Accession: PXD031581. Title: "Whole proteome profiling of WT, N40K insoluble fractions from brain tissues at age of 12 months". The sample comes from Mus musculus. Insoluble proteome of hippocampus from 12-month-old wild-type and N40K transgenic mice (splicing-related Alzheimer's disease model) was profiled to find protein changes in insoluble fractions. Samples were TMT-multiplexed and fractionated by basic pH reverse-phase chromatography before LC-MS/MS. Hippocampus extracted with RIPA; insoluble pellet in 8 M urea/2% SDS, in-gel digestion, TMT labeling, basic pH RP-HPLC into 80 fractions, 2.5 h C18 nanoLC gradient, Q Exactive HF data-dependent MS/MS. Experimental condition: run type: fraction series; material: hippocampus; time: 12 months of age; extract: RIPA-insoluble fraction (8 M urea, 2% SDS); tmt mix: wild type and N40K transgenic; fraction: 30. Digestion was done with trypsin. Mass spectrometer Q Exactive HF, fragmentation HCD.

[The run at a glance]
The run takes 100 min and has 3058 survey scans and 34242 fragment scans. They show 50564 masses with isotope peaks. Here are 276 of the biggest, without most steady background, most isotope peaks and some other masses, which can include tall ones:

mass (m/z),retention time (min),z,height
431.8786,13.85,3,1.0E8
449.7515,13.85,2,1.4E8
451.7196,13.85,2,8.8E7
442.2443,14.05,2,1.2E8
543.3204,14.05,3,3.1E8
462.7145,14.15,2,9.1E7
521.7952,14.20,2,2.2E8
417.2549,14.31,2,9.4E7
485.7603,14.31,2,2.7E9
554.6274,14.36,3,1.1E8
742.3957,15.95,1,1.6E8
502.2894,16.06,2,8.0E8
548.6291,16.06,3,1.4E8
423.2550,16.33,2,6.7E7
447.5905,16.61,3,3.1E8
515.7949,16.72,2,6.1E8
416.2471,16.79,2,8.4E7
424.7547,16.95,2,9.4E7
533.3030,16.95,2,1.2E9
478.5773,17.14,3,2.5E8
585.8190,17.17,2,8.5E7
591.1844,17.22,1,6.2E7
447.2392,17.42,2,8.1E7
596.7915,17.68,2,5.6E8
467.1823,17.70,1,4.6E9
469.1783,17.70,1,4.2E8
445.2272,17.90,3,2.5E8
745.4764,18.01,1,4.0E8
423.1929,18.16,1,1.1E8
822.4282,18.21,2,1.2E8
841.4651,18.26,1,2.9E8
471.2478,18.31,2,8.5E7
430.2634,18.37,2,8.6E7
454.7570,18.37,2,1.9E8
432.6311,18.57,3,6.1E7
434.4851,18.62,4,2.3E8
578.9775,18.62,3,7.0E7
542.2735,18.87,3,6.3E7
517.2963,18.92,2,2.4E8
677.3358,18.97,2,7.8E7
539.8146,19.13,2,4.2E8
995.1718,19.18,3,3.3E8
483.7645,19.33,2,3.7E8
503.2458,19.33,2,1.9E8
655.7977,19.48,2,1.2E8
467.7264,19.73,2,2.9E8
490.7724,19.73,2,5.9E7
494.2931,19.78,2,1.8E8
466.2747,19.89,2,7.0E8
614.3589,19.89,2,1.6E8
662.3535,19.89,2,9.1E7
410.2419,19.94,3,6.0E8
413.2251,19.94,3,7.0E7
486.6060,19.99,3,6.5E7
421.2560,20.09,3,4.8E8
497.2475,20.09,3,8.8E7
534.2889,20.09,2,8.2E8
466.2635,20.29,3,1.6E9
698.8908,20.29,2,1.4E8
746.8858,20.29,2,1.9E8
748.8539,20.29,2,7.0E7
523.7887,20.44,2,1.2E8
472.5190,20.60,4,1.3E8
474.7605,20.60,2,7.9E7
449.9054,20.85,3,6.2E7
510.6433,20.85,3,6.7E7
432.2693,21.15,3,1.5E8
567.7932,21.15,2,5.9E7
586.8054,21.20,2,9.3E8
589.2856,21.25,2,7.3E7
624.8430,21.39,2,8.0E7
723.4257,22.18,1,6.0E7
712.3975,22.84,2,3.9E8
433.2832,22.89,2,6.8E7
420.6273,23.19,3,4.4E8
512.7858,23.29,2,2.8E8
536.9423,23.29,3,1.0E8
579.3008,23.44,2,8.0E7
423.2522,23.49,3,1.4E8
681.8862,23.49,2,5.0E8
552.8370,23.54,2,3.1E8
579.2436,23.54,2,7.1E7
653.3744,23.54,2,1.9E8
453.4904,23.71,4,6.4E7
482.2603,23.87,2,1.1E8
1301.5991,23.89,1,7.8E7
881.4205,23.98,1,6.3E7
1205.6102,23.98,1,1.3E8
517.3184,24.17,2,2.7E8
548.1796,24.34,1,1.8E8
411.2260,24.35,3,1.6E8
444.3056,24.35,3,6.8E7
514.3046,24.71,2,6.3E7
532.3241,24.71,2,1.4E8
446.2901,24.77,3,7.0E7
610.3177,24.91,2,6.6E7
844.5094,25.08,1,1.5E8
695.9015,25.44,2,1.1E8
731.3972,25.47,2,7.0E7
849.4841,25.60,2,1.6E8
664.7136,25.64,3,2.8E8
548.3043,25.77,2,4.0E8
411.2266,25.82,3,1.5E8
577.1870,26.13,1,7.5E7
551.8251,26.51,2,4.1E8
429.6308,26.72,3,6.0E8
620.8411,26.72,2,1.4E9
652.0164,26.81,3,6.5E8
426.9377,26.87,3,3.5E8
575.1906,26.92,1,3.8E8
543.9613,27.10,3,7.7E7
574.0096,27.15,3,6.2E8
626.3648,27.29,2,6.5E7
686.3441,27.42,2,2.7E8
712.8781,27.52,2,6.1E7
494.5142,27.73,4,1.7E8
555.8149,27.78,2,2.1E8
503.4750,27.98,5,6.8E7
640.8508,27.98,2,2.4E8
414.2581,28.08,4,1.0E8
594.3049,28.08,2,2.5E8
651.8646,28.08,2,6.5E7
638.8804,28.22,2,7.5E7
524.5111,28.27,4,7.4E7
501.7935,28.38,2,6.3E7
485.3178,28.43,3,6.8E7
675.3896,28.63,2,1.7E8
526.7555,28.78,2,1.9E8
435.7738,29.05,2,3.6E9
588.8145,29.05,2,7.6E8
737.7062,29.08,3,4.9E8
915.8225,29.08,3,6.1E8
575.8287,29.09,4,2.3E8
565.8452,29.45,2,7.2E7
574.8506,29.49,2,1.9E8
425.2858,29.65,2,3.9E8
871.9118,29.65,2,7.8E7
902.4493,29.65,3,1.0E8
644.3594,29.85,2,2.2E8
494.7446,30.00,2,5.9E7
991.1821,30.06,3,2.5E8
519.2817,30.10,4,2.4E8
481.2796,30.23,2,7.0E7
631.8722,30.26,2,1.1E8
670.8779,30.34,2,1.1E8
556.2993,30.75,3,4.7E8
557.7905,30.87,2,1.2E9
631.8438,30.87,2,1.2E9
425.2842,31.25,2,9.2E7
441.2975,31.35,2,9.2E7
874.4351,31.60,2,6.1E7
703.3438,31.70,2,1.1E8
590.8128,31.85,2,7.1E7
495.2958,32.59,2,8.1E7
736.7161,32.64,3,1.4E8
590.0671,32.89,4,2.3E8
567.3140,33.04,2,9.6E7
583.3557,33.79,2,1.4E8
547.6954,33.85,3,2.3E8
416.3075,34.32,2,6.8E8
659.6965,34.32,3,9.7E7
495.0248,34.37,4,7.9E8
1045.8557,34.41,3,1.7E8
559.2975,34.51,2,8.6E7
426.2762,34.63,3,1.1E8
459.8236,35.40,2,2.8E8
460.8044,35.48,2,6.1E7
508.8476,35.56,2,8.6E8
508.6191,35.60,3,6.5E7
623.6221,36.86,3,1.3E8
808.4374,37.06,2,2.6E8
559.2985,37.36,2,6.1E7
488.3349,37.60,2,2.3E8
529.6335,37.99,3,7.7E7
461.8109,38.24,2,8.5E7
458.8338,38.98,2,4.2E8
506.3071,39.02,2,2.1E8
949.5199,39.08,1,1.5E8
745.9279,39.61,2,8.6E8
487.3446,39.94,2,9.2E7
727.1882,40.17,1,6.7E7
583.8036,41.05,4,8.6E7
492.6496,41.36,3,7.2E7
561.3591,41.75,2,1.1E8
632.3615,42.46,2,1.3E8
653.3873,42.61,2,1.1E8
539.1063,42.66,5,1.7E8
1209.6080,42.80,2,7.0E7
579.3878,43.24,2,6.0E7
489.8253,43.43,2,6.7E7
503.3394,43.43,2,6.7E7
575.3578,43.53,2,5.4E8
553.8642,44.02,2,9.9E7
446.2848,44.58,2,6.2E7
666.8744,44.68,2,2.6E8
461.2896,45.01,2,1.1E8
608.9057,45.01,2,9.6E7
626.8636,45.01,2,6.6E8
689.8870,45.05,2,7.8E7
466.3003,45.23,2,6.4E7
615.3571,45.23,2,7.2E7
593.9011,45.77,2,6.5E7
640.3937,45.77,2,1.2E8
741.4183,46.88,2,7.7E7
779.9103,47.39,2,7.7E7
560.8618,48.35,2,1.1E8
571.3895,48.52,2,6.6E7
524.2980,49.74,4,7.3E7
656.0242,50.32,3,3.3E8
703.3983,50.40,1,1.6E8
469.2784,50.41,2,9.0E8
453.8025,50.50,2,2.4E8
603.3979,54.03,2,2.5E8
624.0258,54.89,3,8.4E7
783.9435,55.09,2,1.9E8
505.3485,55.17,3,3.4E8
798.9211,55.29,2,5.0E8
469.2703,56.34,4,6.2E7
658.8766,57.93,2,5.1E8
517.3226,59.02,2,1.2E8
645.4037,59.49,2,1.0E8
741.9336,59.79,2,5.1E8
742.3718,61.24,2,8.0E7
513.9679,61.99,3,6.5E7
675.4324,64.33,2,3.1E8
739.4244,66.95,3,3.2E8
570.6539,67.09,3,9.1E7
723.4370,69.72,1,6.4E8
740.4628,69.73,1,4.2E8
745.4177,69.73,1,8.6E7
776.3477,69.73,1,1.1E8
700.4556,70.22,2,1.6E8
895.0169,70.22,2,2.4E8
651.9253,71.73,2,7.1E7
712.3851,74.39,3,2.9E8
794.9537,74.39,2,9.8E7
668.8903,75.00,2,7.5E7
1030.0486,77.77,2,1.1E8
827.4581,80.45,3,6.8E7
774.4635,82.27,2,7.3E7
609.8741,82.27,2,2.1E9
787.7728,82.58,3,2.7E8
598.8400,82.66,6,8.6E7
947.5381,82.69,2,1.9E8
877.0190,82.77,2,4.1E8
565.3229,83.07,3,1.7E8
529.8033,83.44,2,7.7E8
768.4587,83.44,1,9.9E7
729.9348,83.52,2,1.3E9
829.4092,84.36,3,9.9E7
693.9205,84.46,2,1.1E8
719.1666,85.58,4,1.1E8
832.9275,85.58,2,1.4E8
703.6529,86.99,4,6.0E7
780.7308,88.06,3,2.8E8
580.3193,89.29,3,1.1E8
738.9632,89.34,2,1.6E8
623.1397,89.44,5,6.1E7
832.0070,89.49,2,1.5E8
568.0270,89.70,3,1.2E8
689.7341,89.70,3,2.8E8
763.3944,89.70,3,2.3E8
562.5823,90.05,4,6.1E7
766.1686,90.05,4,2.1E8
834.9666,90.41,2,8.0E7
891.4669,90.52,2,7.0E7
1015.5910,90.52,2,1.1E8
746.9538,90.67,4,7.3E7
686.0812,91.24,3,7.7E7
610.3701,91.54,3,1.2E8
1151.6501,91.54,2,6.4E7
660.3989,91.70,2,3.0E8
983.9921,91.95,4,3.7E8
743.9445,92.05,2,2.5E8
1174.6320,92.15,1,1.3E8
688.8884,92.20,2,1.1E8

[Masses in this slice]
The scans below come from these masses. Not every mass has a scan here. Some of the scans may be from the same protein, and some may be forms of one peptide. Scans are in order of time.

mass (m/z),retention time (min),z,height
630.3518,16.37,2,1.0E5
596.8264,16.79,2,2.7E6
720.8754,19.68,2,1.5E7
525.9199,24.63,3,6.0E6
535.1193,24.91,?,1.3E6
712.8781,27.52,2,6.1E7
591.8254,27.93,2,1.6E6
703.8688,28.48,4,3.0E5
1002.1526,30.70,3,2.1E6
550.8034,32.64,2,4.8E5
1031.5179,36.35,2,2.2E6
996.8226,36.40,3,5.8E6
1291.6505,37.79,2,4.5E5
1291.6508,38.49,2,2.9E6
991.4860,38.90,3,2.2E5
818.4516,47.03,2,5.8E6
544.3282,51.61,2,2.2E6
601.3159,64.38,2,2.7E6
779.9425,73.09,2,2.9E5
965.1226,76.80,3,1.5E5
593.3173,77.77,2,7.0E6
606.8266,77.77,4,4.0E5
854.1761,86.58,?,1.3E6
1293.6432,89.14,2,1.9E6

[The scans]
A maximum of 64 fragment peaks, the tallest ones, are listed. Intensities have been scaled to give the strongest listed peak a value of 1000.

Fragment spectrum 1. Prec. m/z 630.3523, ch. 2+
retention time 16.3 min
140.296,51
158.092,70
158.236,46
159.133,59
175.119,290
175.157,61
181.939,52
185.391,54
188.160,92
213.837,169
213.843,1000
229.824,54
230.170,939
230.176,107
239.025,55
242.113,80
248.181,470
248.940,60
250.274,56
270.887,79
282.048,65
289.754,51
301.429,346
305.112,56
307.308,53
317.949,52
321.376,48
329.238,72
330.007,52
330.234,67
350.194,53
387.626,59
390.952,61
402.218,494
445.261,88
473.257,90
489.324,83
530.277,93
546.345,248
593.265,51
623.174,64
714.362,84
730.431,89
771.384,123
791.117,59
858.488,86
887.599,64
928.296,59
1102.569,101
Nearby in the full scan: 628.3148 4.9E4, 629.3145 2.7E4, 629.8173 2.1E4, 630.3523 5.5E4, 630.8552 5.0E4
First choice: (tmt)-GDAGP(ox)AGP(ox)K(tmt) (possible)
Ion assignments:
m/z 489.32: y2
m/z 546.35: y3
m/z 730.43: y5
m/z 858.49: y7
m/z 402.22: b2
m/z 473.26: b3
m/z 530.28: b4
m/z 714.36: b6
m/z 771.38: b7
m/z 445.26: a3
m/z 242.11: int. AGP(ox)
m/z 230.17: tag ion

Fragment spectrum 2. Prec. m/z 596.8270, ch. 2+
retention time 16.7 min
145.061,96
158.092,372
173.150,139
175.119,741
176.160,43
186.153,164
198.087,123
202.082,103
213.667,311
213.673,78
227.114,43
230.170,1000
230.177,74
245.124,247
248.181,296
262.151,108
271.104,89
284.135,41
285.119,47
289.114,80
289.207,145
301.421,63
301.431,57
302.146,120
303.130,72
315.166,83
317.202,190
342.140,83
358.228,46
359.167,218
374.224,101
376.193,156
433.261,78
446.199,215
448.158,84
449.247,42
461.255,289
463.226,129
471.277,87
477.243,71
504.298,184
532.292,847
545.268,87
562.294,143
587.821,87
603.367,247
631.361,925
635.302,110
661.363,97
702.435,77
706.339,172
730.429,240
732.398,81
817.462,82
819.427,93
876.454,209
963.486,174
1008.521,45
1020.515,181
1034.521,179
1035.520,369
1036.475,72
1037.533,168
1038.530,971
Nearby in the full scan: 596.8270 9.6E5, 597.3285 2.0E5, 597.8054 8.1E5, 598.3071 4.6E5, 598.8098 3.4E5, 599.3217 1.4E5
First choice: (tmt)-SGSAVVSGGSR (confident)
Ion assignments:
m/z 175.12: y1
m/z 262.15: y2
m/z 376.19: y4
m/z 463.23: y5
m/z 562.29: y6
m/z 661.36: y7
m/z 732.40: y8
m/z 819.43: y9
m/z 876.45: y10
m/z 317.20: b1
m/z 374.22: b2
m/z 461.26: b3
m/z 532.29: b4
m/z 631.36: b5
m/z 730.43: b6
m/z 817.46: b7
m/z 158.09: y1-NH3
m/z 245.12: y2-NH3
m/z 302.15: y3-NH3
m/z 359.17: y4-NH3
m/z 446.20: y5-NH3
m/z 545.27: y6-NH3
m/z 289.21: a1
m/z 433.26: a3
m/z 504.30: a4
m/z 603.37: a5
m/z 702.44: a6
m/z 587.82: precursor-H2O++
m/z 145.06: int. GS
m/z 202.08: int. SGG
m/z 289.11: int. SGGS
m/z 315.17: int. GSAV
m/z 230.17: tag ion

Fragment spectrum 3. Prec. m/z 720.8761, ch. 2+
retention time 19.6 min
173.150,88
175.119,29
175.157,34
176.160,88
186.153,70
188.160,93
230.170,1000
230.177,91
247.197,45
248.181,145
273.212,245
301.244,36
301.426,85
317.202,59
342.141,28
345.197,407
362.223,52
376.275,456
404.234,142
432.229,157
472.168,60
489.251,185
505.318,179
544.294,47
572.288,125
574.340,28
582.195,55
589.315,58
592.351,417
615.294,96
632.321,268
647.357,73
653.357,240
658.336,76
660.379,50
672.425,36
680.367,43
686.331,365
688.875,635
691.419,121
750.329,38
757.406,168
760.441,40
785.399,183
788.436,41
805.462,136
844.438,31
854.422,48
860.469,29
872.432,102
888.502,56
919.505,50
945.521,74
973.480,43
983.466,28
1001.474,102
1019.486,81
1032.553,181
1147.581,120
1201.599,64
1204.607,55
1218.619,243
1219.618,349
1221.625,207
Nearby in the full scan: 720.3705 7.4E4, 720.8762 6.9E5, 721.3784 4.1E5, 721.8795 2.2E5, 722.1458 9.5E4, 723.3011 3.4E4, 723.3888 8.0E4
First choice: (tmt)-DSGM(ox)NVSEK(tmt) (confident)
Ion assignments:
m/z 376.28: y1
m/z 505.32: y2
m/z 592.35: y3
m/z 691.42: y4
m/z 805.46: y5
m/z 345.20: b1
m/z 432.23: b2
m/z 489.25: b3
m/z 750.33: b5
m/z 574.34: y3-H2O
m/z 788.44: y5-NH3
m/z 888.50: y6-CH4SO
m/z 945.52: y7-CH4SO
m/z 1032.55: y8-CH4SO
m/z 572.29: b4-CH4SO
m/z 686.33: b5-CH4SO
m/z 785.40: b6-CH4SO
m/z 872.43: b7-CH4SO
m/z 1001.47: b8-CH4SO
m/z 317.20: a1
m/z 404.23: a2
m/z 688.88: precursor-CH4SO++
m/z 230.17: tag ion

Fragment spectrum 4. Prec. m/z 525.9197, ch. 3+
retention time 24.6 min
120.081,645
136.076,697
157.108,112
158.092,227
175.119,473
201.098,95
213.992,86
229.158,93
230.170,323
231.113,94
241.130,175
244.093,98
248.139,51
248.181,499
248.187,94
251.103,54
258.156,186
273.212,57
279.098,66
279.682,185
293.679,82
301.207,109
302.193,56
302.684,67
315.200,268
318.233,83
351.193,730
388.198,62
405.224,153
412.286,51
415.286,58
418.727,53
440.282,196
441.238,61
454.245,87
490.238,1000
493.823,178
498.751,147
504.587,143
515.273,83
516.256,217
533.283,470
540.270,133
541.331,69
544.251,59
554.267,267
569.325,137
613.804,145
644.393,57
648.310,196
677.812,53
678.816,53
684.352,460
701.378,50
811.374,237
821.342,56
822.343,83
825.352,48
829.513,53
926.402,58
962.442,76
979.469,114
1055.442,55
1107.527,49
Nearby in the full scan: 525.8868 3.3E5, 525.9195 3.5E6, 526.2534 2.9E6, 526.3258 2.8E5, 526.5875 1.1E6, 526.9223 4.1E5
First choice: (tmt)-AREDYDQFM(ox)R (confident)
Ion assignments:
m/z 175.12: y1
m/z 301.21: b1
m/z 229.16: b2++
m/z 293.68: b3++
m/z 701.38: b4
m/z 351.19: b4++
m/z 979.47: b6
m/z 490.24: b6++
m/z 1107.53: b7
m/z 554.27: b7++
m/z 157.11: y1-H2O
m/z 158.09: y1-NH3
m/z 258.16: y2-CH4SO
m/z 405.22: y3-CH4SO
m/z 533.28: y4-CH4SO
m/z 648.31: y5-CH4SO
m/z 811.37: y6-CH4SO
m/z 926.40: y7-CH4SO
m/z 1055.44: y8-CH4SO
m/z 440.28: b2-NH3
m/z 569.33: b3-NH3
m/z 684.35: b4-NH3
m/z 962.44: b6-NH3
m/z 273.21: a1
m/z 504.59: precursor-CH4SO+++
m/z 244.09: int. DQ
m/z 251.10: int. DY-CO
m/z 279.10: int. DY
m/z 120.08: immonium F
m/z 136.08: immonium Y
m/z 230.17: tag ion

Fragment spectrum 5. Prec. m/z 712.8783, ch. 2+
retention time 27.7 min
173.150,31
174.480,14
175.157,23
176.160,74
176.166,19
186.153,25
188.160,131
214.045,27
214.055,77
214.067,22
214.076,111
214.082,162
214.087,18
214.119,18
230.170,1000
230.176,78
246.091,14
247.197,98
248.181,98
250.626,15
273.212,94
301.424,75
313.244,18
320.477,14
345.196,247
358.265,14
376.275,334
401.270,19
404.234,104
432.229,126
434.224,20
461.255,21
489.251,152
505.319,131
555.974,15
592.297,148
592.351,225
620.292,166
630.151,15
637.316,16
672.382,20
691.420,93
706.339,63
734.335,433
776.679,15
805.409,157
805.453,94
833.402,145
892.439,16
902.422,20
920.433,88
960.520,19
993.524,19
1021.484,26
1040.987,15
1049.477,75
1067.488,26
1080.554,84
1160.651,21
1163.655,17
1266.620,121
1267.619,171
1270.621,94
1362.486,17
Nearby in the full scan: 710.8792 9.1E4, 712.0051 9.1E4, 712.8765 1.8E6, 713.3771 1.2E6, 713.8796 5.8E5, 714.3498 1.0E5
Against scan 3, this peptide measures about 16.00 Da lighter. Recurring here: scan 3's b1, b2, b3, y1, y2, y3 and y4. Shifted by that mass: that scan's b5 to 734.34.
First choice: (tmt)-DSGMNVSEK(tmt) (confident)
Ion assignments:
m/z 376.28: y1
m/z 505.32: y2
m/z 592.35: y3
m/z 691.42: y4
m/z 993.52: y7
m/z 1080.55: y8
m/z 345.20: b1
m/z 432.23: b2
m/z 489.25: b3
m/z 620.29: b4
m/z 734.34: b5
m/z 833.40: b6
m/z 920.43: b7
m/z 1049.48: b8
m/z 358.27: y1-H2O
m/z 902.42: b7-H2O
m/z 404.23: a2
m/z 461.26: a3
m/z 592.30: a4
m/z 706.34: a5
m/z 805.41: a6
m/z 892.44: a7
m/z 1021.48: a8
m/z 214.12: int. NV
m/z 246.09: int. MN
m/z 230.17: tag ion

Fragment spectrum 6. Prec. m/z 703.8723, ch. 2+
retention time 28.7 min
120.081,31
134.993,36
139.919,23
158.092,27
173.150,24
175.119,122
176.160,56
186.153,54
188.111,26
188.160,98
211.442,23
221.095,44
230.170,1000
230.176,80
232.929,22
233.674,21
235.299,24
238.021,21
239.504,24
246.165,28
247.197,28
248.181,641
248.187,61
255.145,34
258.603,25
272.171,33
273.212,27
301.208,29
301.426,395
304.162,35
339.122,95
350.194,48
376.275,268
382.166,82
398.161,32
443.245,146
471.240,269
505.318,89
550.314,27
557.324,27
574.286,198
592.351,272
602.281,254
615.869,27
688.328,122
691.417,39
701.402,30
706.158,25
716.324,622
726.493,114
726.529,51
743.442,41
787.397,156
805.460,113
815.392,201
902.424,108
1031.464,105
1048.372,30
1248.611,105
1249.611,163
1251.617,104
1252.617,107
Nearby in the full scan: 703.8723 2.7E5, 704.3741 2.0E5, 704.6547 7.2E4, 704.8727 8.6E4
Relative to scan 5, the neutral mass is about 18.01 Da lighter. Shared peaks include scan 5's y1, y2, y3 and y4. Shifted by that mass: that scan's b3 to 471.24, b4 to 602.28, b5 to 716.32, b6 to 815.39, b7 to 902.42.
First choice: (tmt)-D(-h2o)SGMNVSEK(tmt) (likely); else (tmt)-DS(-h2o)GMNVSEK(tmt) (unlikely)
Localization is not certain.
Ion assignments, taking the likeliest candidate:
m/z 376.28: y1
m/z 505.32: y2
m/z 592.35: y3
m/z 691.42: y4
m/z 805.46: y5
m/z 471.24: b3
m/z 602.28: b4
m/z 716.32: b5
m/z 815.39: b6
m/z 902.42: b7
m/z 1031.46: b8
m/z 443.25: a3
m/z 574.29: a4
m/z 688.33: a5
m/z 787.40: a6
m/z 230.17: tag ion

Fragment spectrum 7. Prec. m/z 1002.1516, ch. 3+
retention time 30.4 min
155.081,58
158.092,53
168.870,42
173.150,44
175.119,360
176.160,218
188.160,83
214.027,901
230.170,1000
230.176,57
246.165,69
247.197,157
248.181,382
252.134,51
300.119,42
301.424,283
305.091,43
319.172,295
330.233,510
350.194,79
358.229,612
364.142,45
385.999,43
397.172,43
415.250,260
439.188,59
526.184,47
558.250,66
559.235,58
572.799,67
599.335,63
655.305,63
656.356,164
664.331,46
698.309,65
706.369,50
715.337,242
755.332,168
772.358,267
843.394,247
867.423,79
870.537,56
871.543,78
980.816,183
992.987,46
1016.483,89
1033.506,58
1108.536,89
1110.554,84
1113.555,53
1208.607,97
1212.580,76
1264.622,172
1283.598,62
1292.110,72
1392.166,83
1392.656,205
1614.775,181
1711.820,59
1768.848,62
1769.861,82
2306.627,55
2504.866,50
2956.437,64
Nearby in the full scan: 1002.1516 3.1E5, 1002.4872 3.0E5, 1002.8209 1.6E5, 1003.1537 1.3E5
First choice: (tmt)-QGPSGSSGERGPP(ox)GPM(ox)GPPGLAGPP(ox)GESGR (unlikely); else (tmt)-QGPSGSSGERGP(ox)P(ox)GPMGPPGLAGPP(ox)GESGR (unlikely); else (tmt)-QGPSGSSGERGPP(ox)GP(ox)MGPPGLAGPP(ox)GESGR (unlikely)
Localization is not certain.
Ion assignments, taking the likeliest candidate:
m/z 175.12: y1
m/z 319.17: y3
m/z 715.34: y7
m/z 772.36: y8
m/z 843.39: y9
m/z 1110.55: y12
m/z 1264.62: y14
m/z 358.23: b1
m/z 415.25: b2
m/z 599.34: b4
m/z 656.36: b5
m/z 1016.48: b9
m/z 158.09: y1-NH3
m/z 698.31: y7-NH3
m/z 755.33: y8-NH3
m/z 1212.58: b11-NH3
m/z 1108.54: b22-NH3++
m/z 330.23: a1
m/z 980.82: precursor-CH4SO+++
m/z 155.08: int. GP
m/z 252.13: int. GPP
m/z 300.12: int. P(ox)GE
m/z 397.17: int. PP(ox)GE
m/z 230.17: tag ion

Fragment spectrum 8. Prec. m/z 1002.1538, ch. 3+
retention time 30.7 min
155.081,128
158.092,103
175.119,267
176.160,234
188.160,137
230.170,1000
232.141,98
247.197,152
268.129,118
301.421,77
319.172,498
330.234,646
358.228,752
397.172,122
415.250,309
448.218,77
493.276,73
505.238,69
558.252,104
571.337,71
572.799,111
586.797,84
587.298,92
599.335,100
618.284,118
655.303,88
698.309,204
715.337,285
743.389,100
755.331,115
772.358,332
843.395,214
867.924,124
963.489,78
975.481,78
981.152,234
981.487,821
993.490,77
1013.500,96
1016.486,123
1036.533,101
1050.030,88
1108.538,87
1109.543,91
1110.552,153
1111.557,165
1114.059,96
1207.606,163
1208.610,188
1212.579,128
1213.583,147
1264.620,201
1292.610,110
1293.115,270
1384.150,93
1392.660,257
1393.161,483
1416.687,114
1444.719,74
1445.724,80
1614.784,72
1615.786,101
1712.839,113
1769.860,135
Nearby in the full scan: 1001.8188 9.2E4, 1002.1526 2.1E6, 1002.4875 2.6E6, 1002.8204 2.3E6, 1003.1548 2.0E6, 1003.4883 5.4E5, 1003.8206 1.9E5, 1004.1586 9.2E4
First choice: (tmt)-QGPSGSSGERGPP(ox)GPM(ox)GPPGLAGPP(ox)GESGR (possible); else (tmt)-QGPSGSSGERGP(ox)P(ox)GPMGPPGLAGPP(ox)GESGR (unlikely); else (tmt)-QGPSGSSGERGPP(ox)GP(ox)MGPPGLAGPP(ox)GESGR (unlikely)
Localization is not certain.
Ion assignments, taking the likeliest candidate:
m/z 175.12: y1
m/z 232.14: y2
m/z 319.17: y3
m/z 448.22: y4
m/z 505.24: y5
m/z 618.28: y6
m/z 715.34: y7
m/z 772.36: y8
m/z 843.40: y9
m/z 1013.50: y11
m/z 1110.55: y12
m/z 1207.61: y13
m/z 1264.62: y14
m/z 358.23: b1
m/z 415.25: b2
m/z 599.34: b4
m/z 743.39: b6
m/z 1016.49: b9
m/z 586.80: b10++
m/z 158.09: y1-NH3
m/z 698.31: y7-NH3
m/z 755.33: y8-NH3
m/z 1444.72: y16-CH4SO
m/z 1614.78: y18-CH4SO
m/z 1212.58: b11-NH3
m/z 1108.54: b22-NH3++
m/z 330.23: a1
m/z 571.34: a4
m/z 155.08: int. GP
m/z 268.13: int. GPP(ox)
m/z 397.17: int. PP(ox)GE
m/z 493.28: int. PPGLAG
m/z 230.17: tag ion
m/z 587.30: b10++ M+1
m/z 1111.56: y12 M+1
m/z 1208.61: y13 M+1
m/z 1213.58: b11-NH3 M+1
m/z 1445.72: y16-CH4SO M+1
m/z 1615.79: y18-CH4SO M+1

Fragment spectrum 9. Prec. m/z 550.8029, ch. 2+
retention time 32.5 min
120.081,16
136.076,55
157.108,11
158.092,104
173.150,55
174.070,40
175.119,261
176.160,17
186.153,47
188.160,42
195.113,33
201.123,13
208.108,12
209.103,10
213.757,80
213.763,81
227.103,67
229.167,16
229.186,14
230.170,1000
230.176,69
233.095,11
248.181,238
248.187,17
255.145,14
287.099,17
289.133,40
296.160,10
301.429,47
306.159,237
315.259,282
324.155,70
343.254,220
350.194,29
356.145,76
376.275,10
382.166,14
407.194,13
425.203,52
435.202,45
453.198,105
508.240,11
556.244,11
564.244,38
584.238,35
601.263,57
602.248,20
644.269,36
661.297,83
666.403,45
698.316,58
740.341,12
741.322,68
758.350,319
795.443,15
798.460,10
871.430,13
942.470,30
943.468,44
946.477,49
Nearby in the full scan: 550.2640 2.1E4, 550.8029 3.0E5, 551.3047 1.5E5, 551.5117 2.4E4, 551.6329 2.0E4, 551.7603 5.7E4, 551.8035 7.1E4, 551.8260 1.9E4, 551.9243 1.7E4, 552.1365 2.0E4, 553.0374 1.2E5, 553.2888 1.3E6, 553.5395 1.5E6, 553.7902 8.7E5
First choice: (tmt)-IPPEEMR (possible); else (tmt)-LPPEEMR (possible)
These differ only by I and L, which have the same mass.
Ion assignments, taking the likeliest candidate:
m/z 175.12: y1
m/z 306.16: y2
m/z 435.20: y3
m/z 564.24: y4
m/z 661.30: y5
m/z 758.35: y6
m/z 343.25: b1
m/z 666.40: b4
m/z 795.44: b5
m/z 157.11: y1-H2O
m/z 158.09: y1-NH3
m/z 289.13: y2-NH3
m/z 644.27: y5-NH3
m/z 740.34: y6-H2O
m/z 741.32: y6-NH3
m/z 315.26: a1
m/z 324.16: int. PPE
m/z 356.15: int. PEE
m/z 453.20: int. PPEE
m/z 584.24: int. PPEEM
m/z 230.17: tag ion

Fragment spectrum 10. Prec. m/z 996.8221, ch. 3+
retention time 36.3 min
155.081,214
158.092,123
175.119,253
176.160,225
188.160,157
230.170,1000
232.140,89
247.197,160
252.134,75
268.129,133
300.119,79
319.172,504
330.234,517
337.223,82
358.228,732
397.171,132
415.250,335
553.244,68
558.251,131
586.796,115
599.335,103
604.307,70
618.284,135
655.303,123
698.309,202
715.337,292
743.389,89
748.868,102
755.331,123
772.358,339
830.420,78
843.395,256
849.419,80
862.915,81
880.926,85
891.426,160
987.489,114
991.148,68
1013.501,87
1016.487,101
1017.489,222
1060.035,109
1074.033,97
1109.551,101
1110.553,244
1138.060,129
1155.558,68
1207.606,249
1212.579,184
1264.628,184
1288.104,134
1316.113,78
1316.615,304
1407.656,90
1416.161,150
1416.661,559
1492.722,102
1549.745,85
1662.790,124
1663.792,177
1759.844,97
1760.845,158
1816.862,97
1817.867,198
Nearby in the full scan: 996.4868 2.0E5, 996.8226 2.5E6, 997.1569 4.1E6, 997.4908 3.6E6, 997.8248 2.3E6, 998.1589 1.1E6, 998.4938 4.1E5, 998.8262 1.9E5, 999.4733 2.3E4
First choice: (tmt)-QGPSGSSGERGPP(ox)GPMGPPGLAGPP(ox)GESGR (likely)
Ion assignments:
m/z 175.12: y1
m/z 232.14: y2
m/z 319.17: y3
m/z 618.28: y6
m/z 715.34: y7
m/z 772.36: y8
m/z 843.40: y9
m/z 1013.50: y11
m/z 1110.55: y12
m/z 1207.61: y13
m/z 604.31: y13++
m/z 1264.63: y14
m/z 1492.72: y16
m/z 1549.75: y17
m/z 1662.79: y18
m/z 1759.84: y19
m/z 1816.86: y20
m/z 1316.11: y29++
m/z 358.23: b1
m/z 415.25: b2
m/z 599.34: b4
m/z 743.39: b6
m/z 830.42: b7
m/z 1016.49: b9
m/z 586.80: b10++
m/z 748.87: b14++
m/z 862.92: b16++
m/z 891.43: b17++
m/z 1407.66: b29++
m/z 158.09: y1-NH3
m/z 698.31: y7-NH3
m/z 755.33: y8-NH3
m/z 1155.56: b10-NH3
m/z 1212.58: b11-NH3
m/z 330.23: a1
m/z 991.15: precursor-NH3+++
m/z 155.08: int. GP
m/z 252.13: int. GPP
m/z 268.13: int. GPP(ox)
m/z 300.12: int. P(ox)GE
m/z 397.17: int. PP(ox)GE
m/z 553.24: int. PP(ox)GPMG
m/z 230.17: tag ion
m/z 1663.79: y18 M+1
m/z 1760.85: y19 M+1
m/z 1817.87: y20 M+1

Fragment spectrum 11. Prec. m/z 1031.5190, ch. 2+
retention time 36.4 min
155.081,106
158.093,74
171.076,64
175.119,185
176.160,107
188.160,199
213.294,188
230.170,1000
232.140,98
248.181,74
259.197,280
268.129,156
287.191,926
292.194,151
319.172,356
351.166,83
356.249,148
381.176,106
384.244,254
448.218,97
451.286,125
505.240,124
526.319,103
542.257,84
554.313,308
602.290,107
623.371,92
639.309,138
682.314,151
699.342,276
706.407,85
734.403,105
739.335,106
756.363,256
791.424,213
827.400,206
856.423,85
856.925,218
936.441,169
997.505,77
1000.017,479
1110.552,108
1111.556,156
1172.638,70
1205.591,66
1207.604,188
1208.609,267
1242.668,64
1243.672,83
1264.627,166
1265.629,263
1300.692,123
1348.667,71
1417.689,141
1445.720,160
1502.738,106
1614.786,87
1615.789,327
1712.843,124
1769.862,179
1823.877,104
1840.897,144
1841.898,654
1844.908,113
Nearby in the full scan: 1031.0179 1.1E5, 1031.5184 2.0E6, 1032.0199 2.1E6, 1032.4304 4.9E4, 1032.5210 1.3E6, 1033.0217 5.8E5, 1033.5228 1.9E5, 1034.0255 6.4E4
First choice: (tmt)-GPP(ox)GPM(ox)GPP(ox)GLAGPPGESGR (likely); else (tmt)-GPP(ox)GP(ox)MGPP(ox)GLAGPPGESGR (unlikely)
Localization is not certain.
Ion assignments, taking the likeliest candidate:
m/z 175.12: y1
m/z 232.14: y2
m/z 319.17: y3
m/z 448.22: y4
m/z 505.24: y5
m/z 602.29: y6
m/z 699.34: y7
m/z 756.36: y8
m/z 827.40: y9
m/z 997.51: y11
m/z 1110.55: y12
m/z 1207.60: y13
m/z 1264.63: y14
m/z 287.19: b1
m/z 384.24: b2
m/z 554.31: b4
m/z 158.09: y1-NH3
m/z 682.31: y7-NH3
m/z 739.34: y8-NH3
m/z 1614.79: y18-CH4SO
m/z 734.40: b6-CH4SO
m/z 791.42: b7-CH4SO
m/z 1242.67: b12-CH4SO
m/z 259.20: a1
m/z 356.25: a2
m/z 526.32: a4
m/z 268.13: int. PP(ox)G
m/z 381.18: int. PPGE
m/z 230.17: tag ion
m/z 1208.61: y13 M+1
m/z 1243.67: b12-CH4SO M+1

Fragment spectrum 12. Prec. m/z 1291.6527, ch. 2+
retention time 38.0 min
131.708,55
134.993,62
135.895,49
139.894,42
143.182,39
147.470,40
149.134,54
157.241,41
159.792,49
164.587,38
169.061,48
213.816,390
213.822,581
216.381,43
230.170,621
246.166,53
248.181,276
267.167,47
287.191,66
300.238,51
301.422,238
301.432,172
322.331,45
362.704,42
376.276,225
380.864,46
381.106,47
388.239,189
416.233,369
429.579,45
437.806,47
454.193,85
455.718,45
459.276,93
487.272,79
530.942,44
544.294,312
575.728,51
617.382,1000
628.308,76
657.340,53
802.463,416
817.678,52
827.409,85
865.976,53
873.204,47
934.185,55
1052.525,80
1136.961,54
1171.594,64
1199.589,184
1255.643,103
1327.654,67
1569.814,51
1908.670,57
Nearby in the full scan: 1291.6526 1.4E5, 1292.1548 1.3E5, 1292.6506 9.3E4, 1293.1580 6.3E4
First choice: (tmt)-GEAGP(ox)P(ox)GPAGFAGPP(ox)GADGQP(ox)GAK(tmt) (likely)
Ion assignments:
m/z 376.28: y1
m/z 617.38: y4
m/z 802.46: y6
m/z 1255.64: y11
m/z 287.19: b1
m/z 416.23: b2
m/z 487.27: b3
m/z 544.29: b4
m/z 657.34: b5
m/z 827.41: b7
m/z 1052.53: b10
m/z 1199.59: b11
m/z 1327.65: b13
m/z 388.24: a2
m/z 459.28: a3
m/z 1171.59: a11
m/z 454.19: int. PP(ox)GAD
m/z 230.17: tag ion

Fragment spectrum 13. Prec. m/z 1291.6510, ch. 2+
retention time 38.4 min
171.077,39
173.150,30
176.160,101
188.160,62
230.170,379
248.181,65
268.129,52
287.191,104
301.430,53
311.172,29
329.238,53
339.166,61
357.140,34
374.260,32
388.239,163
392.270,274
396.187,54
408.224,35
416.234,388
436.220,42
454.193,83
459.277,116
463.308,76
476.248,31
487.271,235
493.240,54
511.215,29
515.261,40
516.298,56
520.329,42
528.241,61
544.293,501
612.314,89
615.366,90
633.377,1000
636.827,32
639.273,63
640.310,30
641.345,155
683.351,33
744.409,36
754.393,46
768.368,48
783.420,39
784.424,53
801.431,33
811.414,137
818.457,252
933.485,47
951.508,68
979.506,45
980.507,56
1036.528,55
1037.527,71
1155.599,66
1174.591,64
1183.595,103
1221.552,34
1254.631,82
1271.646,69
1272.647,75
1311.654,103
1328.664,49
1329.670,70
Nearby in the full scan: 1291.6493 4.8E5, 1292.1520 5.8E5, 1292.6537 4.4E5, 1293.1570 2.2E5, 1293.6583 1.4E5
First choice: no reliable match

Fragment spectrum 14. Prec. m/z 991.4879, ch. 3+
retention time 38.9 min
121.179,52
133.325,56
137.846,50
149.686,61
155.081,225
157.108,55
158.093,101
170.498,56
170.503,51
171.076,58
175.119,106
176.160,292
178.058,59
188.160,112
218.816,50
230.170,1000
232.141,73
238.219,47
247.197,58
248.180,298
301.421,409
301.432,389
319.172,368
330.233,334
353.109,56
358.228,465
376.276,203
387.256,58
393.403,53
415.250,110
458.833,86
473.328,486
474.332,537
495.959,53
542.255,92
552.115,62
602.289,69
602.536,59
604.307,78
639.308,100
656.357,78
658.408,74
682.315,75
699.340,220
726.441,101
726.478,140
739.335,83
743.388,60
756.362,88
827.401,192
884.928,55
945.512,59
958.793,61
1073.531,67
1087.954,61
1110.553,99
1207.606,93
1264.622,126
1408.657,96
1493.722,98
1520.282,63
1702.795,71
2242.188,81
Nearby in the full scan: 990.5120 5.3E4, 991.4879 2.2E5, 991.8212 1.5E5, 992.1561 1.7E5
First choice: (tmt)-QGPSGSSGERGPPGPMGPP(ox)GLAGPPGESGR (probable)
Ion assignments:
m/z 175.12: y1
m/z 232.14: y2
m/z 319.17: y3
m/z 602.29: y6
m/z 699.34: y7
m/z 756.36: y8
m/z 827.40: y9
m/z 1110.55: y12
m/z 1207.61: y13
m/z 604.31: y13++
m/z 1264.62: y14
m/z 358.23: b1
m/z 415.25: b2
m/z 656.36: b5
m/z 743.39: b6
m/z 1073.53: b21++
m/z 157.11: y1-H2O
m/z 158.09: y1-NH3
m/z 682.32: y7-NH3
m/z 739.34: y8-NH3
m/z 330.23: a1
m/z 387.26: a2
m/z 230.17: tag ion

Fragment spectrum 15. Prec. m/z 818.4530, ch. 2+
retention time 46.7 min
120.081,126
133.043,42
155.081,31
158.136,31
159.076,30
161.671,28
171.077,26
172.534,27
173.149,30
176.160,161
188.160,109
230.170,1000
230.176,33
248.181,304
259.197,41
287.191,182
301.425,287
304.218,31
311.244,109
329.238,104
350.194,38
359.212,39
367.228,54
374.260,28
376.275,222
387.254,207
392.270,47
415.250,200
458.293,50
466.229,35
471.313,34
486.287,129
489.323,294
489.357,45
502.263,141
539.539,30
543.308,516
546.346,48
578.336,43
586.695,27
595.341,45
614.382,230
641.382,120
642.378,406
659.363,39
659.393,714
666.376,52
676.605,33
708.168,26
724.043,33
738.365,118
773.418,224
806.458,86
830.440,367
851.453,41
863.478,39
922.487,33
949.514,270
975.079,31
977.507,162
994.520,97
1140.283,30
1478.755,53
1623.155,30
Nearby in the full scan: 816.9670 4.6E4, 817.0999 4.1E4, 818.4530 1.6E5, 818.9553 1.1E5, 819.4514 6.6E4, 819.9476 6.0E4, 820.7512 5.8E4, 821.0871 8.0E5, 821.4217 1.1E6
First choice: (tmt)-GQAGVMGFP(ox)GP(ox)K(tmt) (probable)
Ion assignments:
m/z 376.28: y1
m/z 489.32: y2
m/z 546.35: y3
m/z 659.39: y4
m/z 806.46: y5
m/z 863.48: y6
m/z 994.52: y7
m/z 287.19: b1
m/z 415.25: b2
m/z 486.29: b3
m/z 543.31: b4
m/z 642.38: b5
m/z 773.42: b6
m/z 830.44: b7
m/z 977.51: b8
m/z 471.31: y2-H2O
m/z 641.38: y4-H2O
m/z 259.20: a1
m/z 387.25: a2
m/z 458.29: a3
m/z 614.38: a5
m/z 949.51: a8
m/z 171.08: int. P(ox)G
m/z 120.08: immonium F
m/z 230.17: tag ion

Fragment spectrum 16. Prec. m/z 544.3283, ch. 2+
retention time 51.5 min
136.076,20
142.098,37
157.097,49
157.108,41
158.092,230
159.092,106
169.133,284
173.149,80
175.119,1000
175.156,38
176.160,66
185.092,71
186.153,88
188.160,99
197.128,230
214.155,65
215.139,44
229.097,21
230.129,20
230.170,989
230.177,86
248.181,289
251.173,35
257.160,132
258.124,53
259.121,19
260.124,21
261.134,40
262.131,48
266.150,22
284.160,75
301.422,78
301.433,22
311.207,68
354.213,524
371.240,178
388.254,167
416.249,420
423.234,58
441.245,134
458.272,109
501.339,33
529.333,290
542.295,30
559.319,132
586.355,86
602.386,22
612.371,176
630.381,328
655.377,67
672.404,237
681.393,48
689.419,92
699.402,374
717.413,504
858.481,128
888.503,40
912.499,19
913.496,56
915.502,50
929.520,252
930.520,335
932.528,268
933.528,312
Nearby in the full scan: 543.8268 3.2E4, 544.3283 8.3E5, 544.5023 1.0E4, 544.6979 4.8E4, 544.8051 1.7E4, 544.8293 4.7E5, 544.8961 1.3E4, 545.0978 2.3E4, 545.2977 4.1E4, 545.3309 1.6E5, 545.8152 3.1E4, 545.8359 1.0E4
First choice: (tmt)-WLTSPVR (confident)
Ion assignments:
m/z 175.12: y1
m/z 371.24: y3
m/z 458.27: y4
m/z 559.32: y5
m/z 672.40: y6
m/z 416.25: b1
m/z 529.33: b2
m/z 630.38: b3
m/z 717.41: b4
m/z 157.11: y1-H2O
m/z 158.09: y1-NH3
m/z 257.16: y2-NH3
m/z 354.21: y3-NH3
m/z 441.25: y4-NH3
m/z 542.30: y5-NH3
m/z 655.38: y6-NH3
m/z 612.37: b3-H2O
m/z 699.40: b4-H2O
m/z 388.25: a1
m/z 501.34: a2
m/z 602.39: a3
m/z 689.42: a4
m/z 157.10: int. SP-CO
m/z 169.13: int. PV-CO
m/z 185.09: int. SP
m/z 197.13: int. PV
m/z 215.14: int. LT
m/z 266.15: int. SPV-H2O
m/z 284.16: int. SPV
m/z 159.09: immonium W
m/z 230.17: tag ion

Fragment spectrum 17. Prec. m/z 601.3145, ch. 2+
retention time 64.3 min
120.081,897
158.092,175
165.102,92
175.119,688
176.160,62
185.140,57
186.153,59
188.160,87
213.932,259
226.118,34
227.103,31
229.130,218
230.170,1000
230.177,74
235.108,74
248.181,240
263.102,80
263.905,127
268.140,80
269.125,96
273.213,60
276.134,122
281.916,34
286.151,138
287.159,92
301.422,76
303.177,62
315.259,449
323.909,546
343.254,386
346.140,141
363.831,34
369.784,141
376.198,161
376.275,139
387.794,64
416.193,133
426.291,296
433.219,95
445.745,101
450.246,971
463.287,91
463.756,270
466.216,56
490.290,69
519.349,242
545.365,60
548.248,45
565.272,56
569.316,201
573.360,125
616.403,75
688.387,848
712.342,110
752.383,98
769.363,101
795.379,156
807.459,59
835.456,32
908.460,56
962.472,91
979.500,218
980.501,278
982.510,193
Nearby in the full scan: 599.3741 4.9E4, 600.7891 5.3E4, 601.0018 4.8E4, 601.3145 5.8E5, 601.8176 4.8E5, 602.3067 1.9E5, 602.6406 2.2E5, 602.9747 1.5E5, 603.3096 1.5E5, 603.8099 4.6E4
First choice: (tmt)-LM(ox)FDFQR (confident)
Ion assignments:
m/z 175.12: y1
m/z 303.18: y2
m/z 450.25: y3
m/z 565.27: y4
m/z 712.34: y5
m/z 343.25: b1
m/z 490.29: b2
m/z 752.38: b4
m/z 158.09: y1-NH3
m/z 286.15: y2-NH3
m/z 433.22: y3-NH3
m/z 548.25: y4-NH3
m/z 795.38: y6-CH4SO
m/z 426.29: b2-CH4SO
m/z 573.36: b3-CH4SO
m/z 688.39: b4-CH4SO
m/z 835.46: b5-CH4SO
m/z 315.26: a1
m/z 569.32: precursor-CH4SO++
m/z 120.08: immonium F
m/z 230.17: tag ion

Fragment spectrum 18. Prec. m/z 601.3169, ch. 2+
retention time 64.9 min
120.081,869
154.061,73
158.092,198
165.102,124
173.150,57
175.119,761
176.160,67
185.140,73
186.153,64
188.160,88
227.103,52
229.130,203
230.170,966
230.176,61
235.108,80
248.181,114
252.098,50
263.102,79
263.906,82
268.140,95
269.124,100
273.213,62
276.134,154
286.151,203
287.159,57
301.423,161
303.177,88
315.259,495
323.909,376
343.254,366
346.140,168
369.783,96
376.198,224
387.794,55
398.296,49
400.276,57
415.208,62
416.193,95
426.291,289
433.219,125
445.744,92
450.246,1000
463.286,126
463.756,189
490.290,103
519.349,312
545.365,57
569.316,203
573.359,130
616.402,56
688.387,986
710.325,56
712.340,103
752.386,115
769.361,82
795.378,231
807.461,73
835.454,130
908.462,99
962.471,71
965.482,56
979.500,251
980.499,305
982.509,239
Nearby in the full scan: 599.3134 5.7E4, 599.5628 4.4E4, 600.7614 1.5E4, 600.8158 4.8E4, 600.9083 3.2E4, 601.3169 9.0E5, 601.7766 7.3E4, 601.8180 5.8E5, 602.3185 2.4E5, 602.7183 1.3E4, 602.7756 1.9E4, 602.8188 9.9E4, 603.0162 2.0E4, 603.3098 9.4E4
The same precursor as scan 17. The peaks in common include that scan's b1, b2, b4, y1, y2, y3 and y5.
First choice: (tmt)-LM(ox)FDFQR (confident)
Ion assignments:
m/z 175.12: y1
m/z 303.18: y2
m/z 450.25: y3
m/z 712.34: y5
m/z 343.25: b1
m/z 490.29: b2
m/z 752.39: b4
m/z 158.09: y1-NH3
m/z 286.15: y2-NH3
m/z 433.22: y3-NH3
m/z 795.38: y6-CH4SO
m/z 426.29: b2-CH4SO
m/z 573.36: b3-CH4SO
m/z 688.39: b4-CH4SO
m/z 835.45: b5-CH4SO
m/z 315.26: a1
m/z 569.32: precursor-CH4SO++
m/z 120.08: immonium F
m/z 230.17: tag ion

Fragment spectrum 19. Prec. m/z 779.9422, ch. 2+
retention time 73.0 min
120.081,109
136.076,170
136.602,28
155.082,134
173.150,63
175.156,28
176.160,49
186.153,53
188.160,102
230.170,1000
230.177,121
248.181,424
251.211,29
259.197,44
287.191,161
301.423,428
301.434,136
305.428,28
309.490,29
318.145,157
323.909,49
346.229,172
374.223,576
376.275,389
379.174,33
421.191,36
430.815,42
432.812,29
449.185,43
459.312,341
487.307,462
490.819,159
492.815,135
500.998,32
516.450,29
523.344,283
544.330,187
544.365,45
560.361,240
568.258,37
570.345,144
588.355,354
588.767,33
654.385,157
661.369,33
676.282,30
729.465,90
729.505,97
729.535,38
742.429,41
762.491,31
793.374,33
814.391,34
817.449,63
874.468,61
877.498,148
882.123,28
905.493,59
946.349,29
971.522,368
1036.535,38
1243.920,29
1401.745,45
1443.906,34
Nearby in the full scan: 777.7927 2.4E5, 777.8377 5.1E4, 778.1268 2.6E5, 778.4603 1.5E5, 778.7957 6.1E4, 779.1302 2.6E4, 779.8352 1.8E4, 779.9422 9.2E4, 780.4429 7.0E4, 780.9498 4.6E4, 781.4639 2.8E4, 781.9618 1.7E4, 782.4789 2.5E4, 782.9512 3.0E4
First choice: (tmt)-GSLTPGYMFK(tmt) (confident)
Ion assignments:
m/z 376.28: y1
m/z 523.34: y2
m/z 654.39: y3
m/z 817.45: y4
m/z 874.47: y5
m/z 971.52: y6
m/z 287.19: b1
m/z 374.22: b2
m/z 487.31: b3
m/z 588.36: b4
m/z 742.43: b6
m/z 905.49: b7
m/z 1036.54: b8
m/z 570.35: b4-H2O
m/z 259.20: a1
m/z 346.23: a2
m/z 459.31: a3
m/z 560.36: a4
m/z 877.50: a7
m/z 155.08: int. PG
m/z 318.15: int. PGY
m/z 449.19: int. PGYM
m/z 120.08: immonium F
m/z 136.08: immonium Y
m/z 230.17: tag ion

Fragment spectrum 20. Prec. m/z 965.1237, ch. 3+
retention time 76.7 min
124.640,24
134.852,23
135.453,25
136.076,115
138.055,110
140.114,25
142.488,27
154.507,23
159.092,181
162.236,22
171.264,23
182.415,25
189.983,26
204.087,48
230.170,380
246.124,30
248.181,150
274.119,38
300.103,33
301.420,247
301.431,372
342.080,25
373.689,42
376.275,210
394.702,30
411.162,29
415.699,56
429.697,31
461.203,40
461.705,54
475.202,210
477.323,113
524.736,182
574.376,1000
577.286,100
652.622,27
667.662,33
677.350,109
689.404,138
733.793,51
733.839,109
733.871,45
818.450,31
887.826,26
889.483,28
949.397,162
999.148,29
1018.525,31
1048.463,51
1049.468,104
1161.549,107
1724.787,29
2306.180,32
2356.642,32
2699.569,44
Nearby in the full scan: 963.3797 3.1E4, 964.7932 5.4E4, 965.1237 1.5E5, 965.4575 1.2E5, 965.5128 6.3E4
First choice: (tmt)-MSEM(ox)C(cam)EVLVYDSWEAEDPTK(tmt) (probable)
Ion assignments:
m/z 376.28: y1
m/z 477.32: y2
m/z 574.38: y3
m/z 689.40: y4
m/z 818.45: y5
m/z 889.48: y6
m/z 1018.53: y7
m/z 577.29: b3
m/z 949.40: b6-CH4SO
m/z 1048.46: b7-CH4SO
m/z 1161.55: b8-CH4SO
m/z 136.08: immonium Y
m/z 159.09: immonium W
m/z 230.17: tag ion

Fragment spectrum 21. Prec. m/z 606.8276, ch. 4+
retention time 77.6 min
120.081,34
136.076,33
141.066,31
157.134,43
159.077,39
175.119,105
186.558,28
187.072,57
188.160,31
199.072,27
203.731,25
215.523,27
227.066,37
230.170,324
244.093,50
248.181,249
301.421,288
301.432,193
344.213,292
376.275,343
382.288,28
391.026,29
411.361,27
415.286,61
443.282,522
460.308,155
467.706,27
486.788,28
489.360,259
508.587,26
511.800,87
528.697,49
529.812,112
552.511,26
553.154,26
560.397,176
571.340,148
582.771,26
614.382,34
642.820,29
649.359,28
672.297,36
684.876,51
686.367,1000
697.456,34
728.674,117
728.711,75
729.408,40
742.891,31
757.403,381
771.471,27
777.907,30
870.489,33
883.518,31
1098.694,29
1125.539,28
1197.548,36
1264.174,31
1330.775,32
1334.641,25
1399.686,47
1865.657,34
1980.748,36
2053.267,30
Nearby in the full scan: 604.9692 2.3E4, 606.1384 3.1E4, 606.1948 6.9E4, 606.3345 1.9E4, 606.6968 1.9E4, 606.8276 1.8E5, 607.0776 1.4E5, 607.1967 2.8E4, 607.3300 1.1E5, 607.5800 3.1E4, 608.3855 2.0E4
First choice: (tmt)-NVQDAIADAEQ(deam)RGEHALK(tmt) (probable); else (tmt)-NVQDAIADAEQR(cit)GEHALK(tmt) (unlikely)
Localization is not certain.
Ion assignments, taking the likeliest candidate:
m/z 376.28: y1
m/z 489.36: y2
m/z 560.40: y3
m/z 697.46: y4
m/z 883.52: y6
m/z 649.36: y9++
m/z 684.88: y10++
m/z 777.91: y12++
m/z 344.21: b1
m/z 443.28: b2
m/z 571.34: b3
m/z 686.37: b4
m/z 757.40: b5
m/z 870.49: b6
m/z 511.80: y7-NH3++
m/z 415.29: a2
m/z 729.41: a5
m/z 159.08: int. DA-CO
m/z 187.07: int. DA
m/z 244.09: int. QD
m/z 230.17: tag ion

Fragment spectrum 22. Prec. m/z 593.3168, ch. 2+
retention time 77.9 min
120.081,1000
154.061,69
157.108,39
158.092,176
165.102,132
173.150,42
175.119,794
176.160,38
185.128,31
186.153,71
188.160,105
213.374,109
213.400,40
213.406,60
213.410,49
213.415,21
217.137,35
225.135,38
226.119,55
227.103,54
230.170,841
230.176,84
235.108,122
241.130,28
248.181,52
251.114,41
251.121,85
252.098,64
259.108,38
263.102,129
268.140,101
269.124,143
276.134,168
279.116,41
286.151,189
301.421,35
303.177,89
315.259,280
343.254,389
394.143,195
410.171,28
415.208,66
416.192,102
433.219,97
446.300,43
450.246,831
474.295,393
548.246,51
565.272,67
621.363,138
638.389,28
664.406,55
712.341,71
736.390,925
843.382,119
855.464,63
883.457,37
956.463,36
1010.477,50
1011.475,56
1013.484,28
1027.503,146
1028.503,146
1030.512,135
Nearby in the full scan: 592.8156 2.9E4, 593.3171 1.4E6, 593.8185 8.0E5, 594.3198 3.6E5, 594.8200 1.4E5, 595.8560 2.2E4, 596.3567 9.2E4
Compared with scan 17, this peptide measures about 16.00 Da lighter. The peaks in common include scan 17's b1, y1, y2, y3, y4 and y5. Shifted by that mass: that scan's b2 to 474.30, b4 to 736.39.
First choice: (tmt)-LMFDFQR (confident)
Ion assignments:
m/z 175.12: y1
m/z 303.18: y2
m/z 450.25: y3
m/z 565.27: y4
m/z 712.34: y5
m/z 843.38: y6
m/z 343.25: b1
m/z 474.30: b2
m/z 621.36: b3
m/z 736.39: b4
m/z 883.46: b5
m/z 157.11: y1-H2O
m/z 158.09: y1-NH3
m/z 286.15: y2-NH3
m/z 433.22: y3-NH3
m/z 548.25: y4-NH3
m/z 315.26: a1
m/z 446.30: a2
m/z 855.46: a5
m/z 235.11: int. FD-CO
m/z 251.12: int. MF-CO
m/z 263.10: int. FD
m/z 276.13: int. FQ
m/z 279.12: int. MF
m/z 394.14: int. MFD
m/z 410.17: int. FDF
m/z 120.08: immonium F
m/z 230.17: tag ion

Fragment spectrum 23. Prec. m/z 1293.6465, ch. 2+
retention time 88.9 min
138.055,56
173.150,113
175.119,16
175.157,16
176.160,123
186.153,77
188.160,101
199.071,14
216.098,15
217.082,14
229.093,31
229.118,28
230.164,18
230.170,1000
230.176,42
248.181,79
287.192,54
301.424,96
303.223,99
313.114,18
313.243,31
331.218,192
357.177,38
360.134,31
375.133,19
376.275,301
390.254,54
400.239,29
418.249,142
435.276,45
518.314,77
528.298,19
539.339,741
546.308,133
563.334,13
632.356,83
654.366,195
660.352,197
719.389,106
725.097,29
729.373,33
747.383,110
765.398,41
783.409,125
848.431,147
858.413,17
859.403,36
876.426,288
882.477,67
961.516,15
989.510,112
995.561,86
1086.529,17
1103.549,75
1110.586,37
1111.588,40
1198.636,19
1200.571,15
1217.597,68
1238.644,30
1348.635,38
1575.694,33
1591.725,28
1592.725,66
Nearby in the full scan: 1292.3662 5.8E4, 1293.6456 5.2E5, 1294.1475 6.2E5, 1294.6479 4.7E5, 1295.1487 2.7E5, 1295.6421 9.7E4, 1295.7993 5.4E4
First choice: (tmt)-TSQNSELNNMQDLVEDYK(tmt) (confident)
Ion assignments:
m/z 376.28: y1
m/z 539.34: y2
m/z 654.37: y3
m/z 783.41: y4
m/z 882.48: y5
m/z 995.56: y6
m/z 1110.59: y7
m/z 1238.64: y8
m/z 331.22: b1
m/z 418.25: b2
m/z 546.31: b3
m/z 660.35: b4
m/z 747.38: b5
m/z 876.43: b6
m/z 989.51: b7
m/z 1103.55: b8
m/z 1217.60: b9
m/z 1348.64: b10
m/z 1591.73: b12
m/z 765.40: y4-H2O
m/z 400.24: b2-H2O
m/z 528.30: b3-H2O
m/z 729.37: b5-H2O
m/z 858.41: b6-H2O
m/z 859.40: b6-NH3
m/z 1086.53: b8-NH3
m/z 1200.57: b9-NH3
m/z 303.22: a1
m/z 390.25: a2
m/z 518.31: a3
m/z 632.36: a4
m/z 719.39: a5
m/z 848.43: a6
m/z 961.52: a7
m/z 199.07: int. SE-H2O
m/z 216.10: int. SQ
m/z 217.08: int. SE
m/z 229.09: int. NN
m/z 229.12: int. DL
m/z 357.18: int. ELN
m/z 360.13: int. NNM
m/z 375.13: int. MQD
m/z 230.17: tag ion
m/z 1111.59: y7 M+1

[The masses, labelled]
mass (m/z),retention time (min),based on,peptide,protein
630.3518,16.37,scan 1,(tmt)-GDAGP(ox)AGP(ox)K(tmt) (uncertain),"Col1a1, if the peptide is right"
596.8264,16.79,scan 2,(tmt)-SGSAVVSGGSR,"KRT2 of Homo sapiens (or a close relative), a contaminant"
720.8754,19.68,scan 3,(tmt)-DSGM(ox)NVSEK(tmt),Prickle2
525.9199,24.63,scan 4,(tmt)-AREDYDQFM(ox)R,Prickle2
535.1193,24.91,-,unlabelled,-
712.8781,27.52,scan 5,(tmt)-DSGMNVSEK(tmt),Prickle2
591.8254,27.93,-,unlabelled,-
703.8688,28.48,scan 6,(tmt)-D(-h2o)SGMNVSEK(tmt) (site uncertain),Prickle2
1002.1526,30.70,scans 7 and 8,(tmt)-QGPSGSSGERGPP(ox)GPM(ox)GPPGLAGPP(ox)GESGR (only a guess),"Col1a1, if the peptide is right"
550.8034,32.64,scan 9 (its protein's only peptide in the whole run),(tmt)-IPPEEMR (I or L uncertain),Dync1li2 (or a close relative) (rests on one peptide)
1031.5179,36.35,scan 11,(tmt)-GPP(ox)GPM(ox)GPP(ox)GLAGPPGESGR (uncertain),"Col1a1, if the peptide is right"
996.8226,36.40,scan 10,(tmt)-QGPSGSSGERGPP(ox)GPMGPPGLAGPP(ox)GESGR (uncertain),"Col1a1, if the peptide is right"
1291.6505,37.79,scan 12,(tmt)-GEAGP(ox)P(ox)GPAGFAGPP(ox)GADGQP(ox)GAK(tmt) (uncertain),"Col1a1, if the peptide is right"
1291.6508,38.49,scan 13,unlabelled,-
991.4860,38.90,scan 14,(tmt)-QGPSGSSGERGPPGPMGPP(ox)GLAGPPGESGR,Col1a1
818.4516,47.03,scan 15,(tmt)-GQAGVMGFP(ox)GP(ox)K(tmt),Col1a1
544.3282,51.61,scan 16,(tmt)-WLTSPVR,Kalrn (or a close relative)
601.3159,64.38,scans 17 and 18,(tmt)-LM(ox)FDFQR,Prickle2
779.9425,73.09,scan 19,(tmt)-GSLTPGYMFK(tmt),Kalrn
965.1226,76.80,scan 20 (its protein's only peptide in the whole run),(tmt)-MSEM(ox)C(cam)EVLVYDSWEAEDPTK(tmt),Ndufa10 (rests on one peptide)
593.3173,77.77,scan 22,(tmt)-LMFDFQR,Prickle2
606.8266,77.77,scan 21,(tmt)-NVQDAIADAEQ(deam)RGEHALK(tmt) (site uncertain),"KRT2 of Homo sapiens (or a close relative), a contaminant"
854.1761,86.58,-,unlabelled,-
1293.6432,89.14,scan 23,(tmt)-TSQNSELNNMQDLVEDYK(tmt),"KRT2 of Homo sapiens (or a close relative), a contaminant"

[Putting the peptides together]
- Scans 2, 21 and 23: 3 peptides of Keratin, type II cytoskeletal 2 epidermal (KRT2, P35908, Homo sapiens), a common contaminant. These scans cover residues 24-34, 248-265 and 419-436 of its 639 residues.
- Scans 3, 4, 5, 6, 17, 18 and 22: 3 peptides of Prickle-like protein 2 (Prickle2, Q80Y24). These scans cover residues 16-22, 579-587 and 720-729 of its 845 residues.
- Scans 14 and 15: 2 peptides of Collagen alpha-1(I) chain (Col1a1, P11087). These scans cover residues 564-575 and 974-1003 of its 1453 residues. Scans 1, 7, 8, 10, 11 and 12 may belong here too.
- Scans 16 and 19: 2 peptides of Kalirin (Kalrn, A2CG49). These scans cover residues 1742-1748 and 2134-2143 of its 2964 residues. 1 of the peptides could also come from a close relative.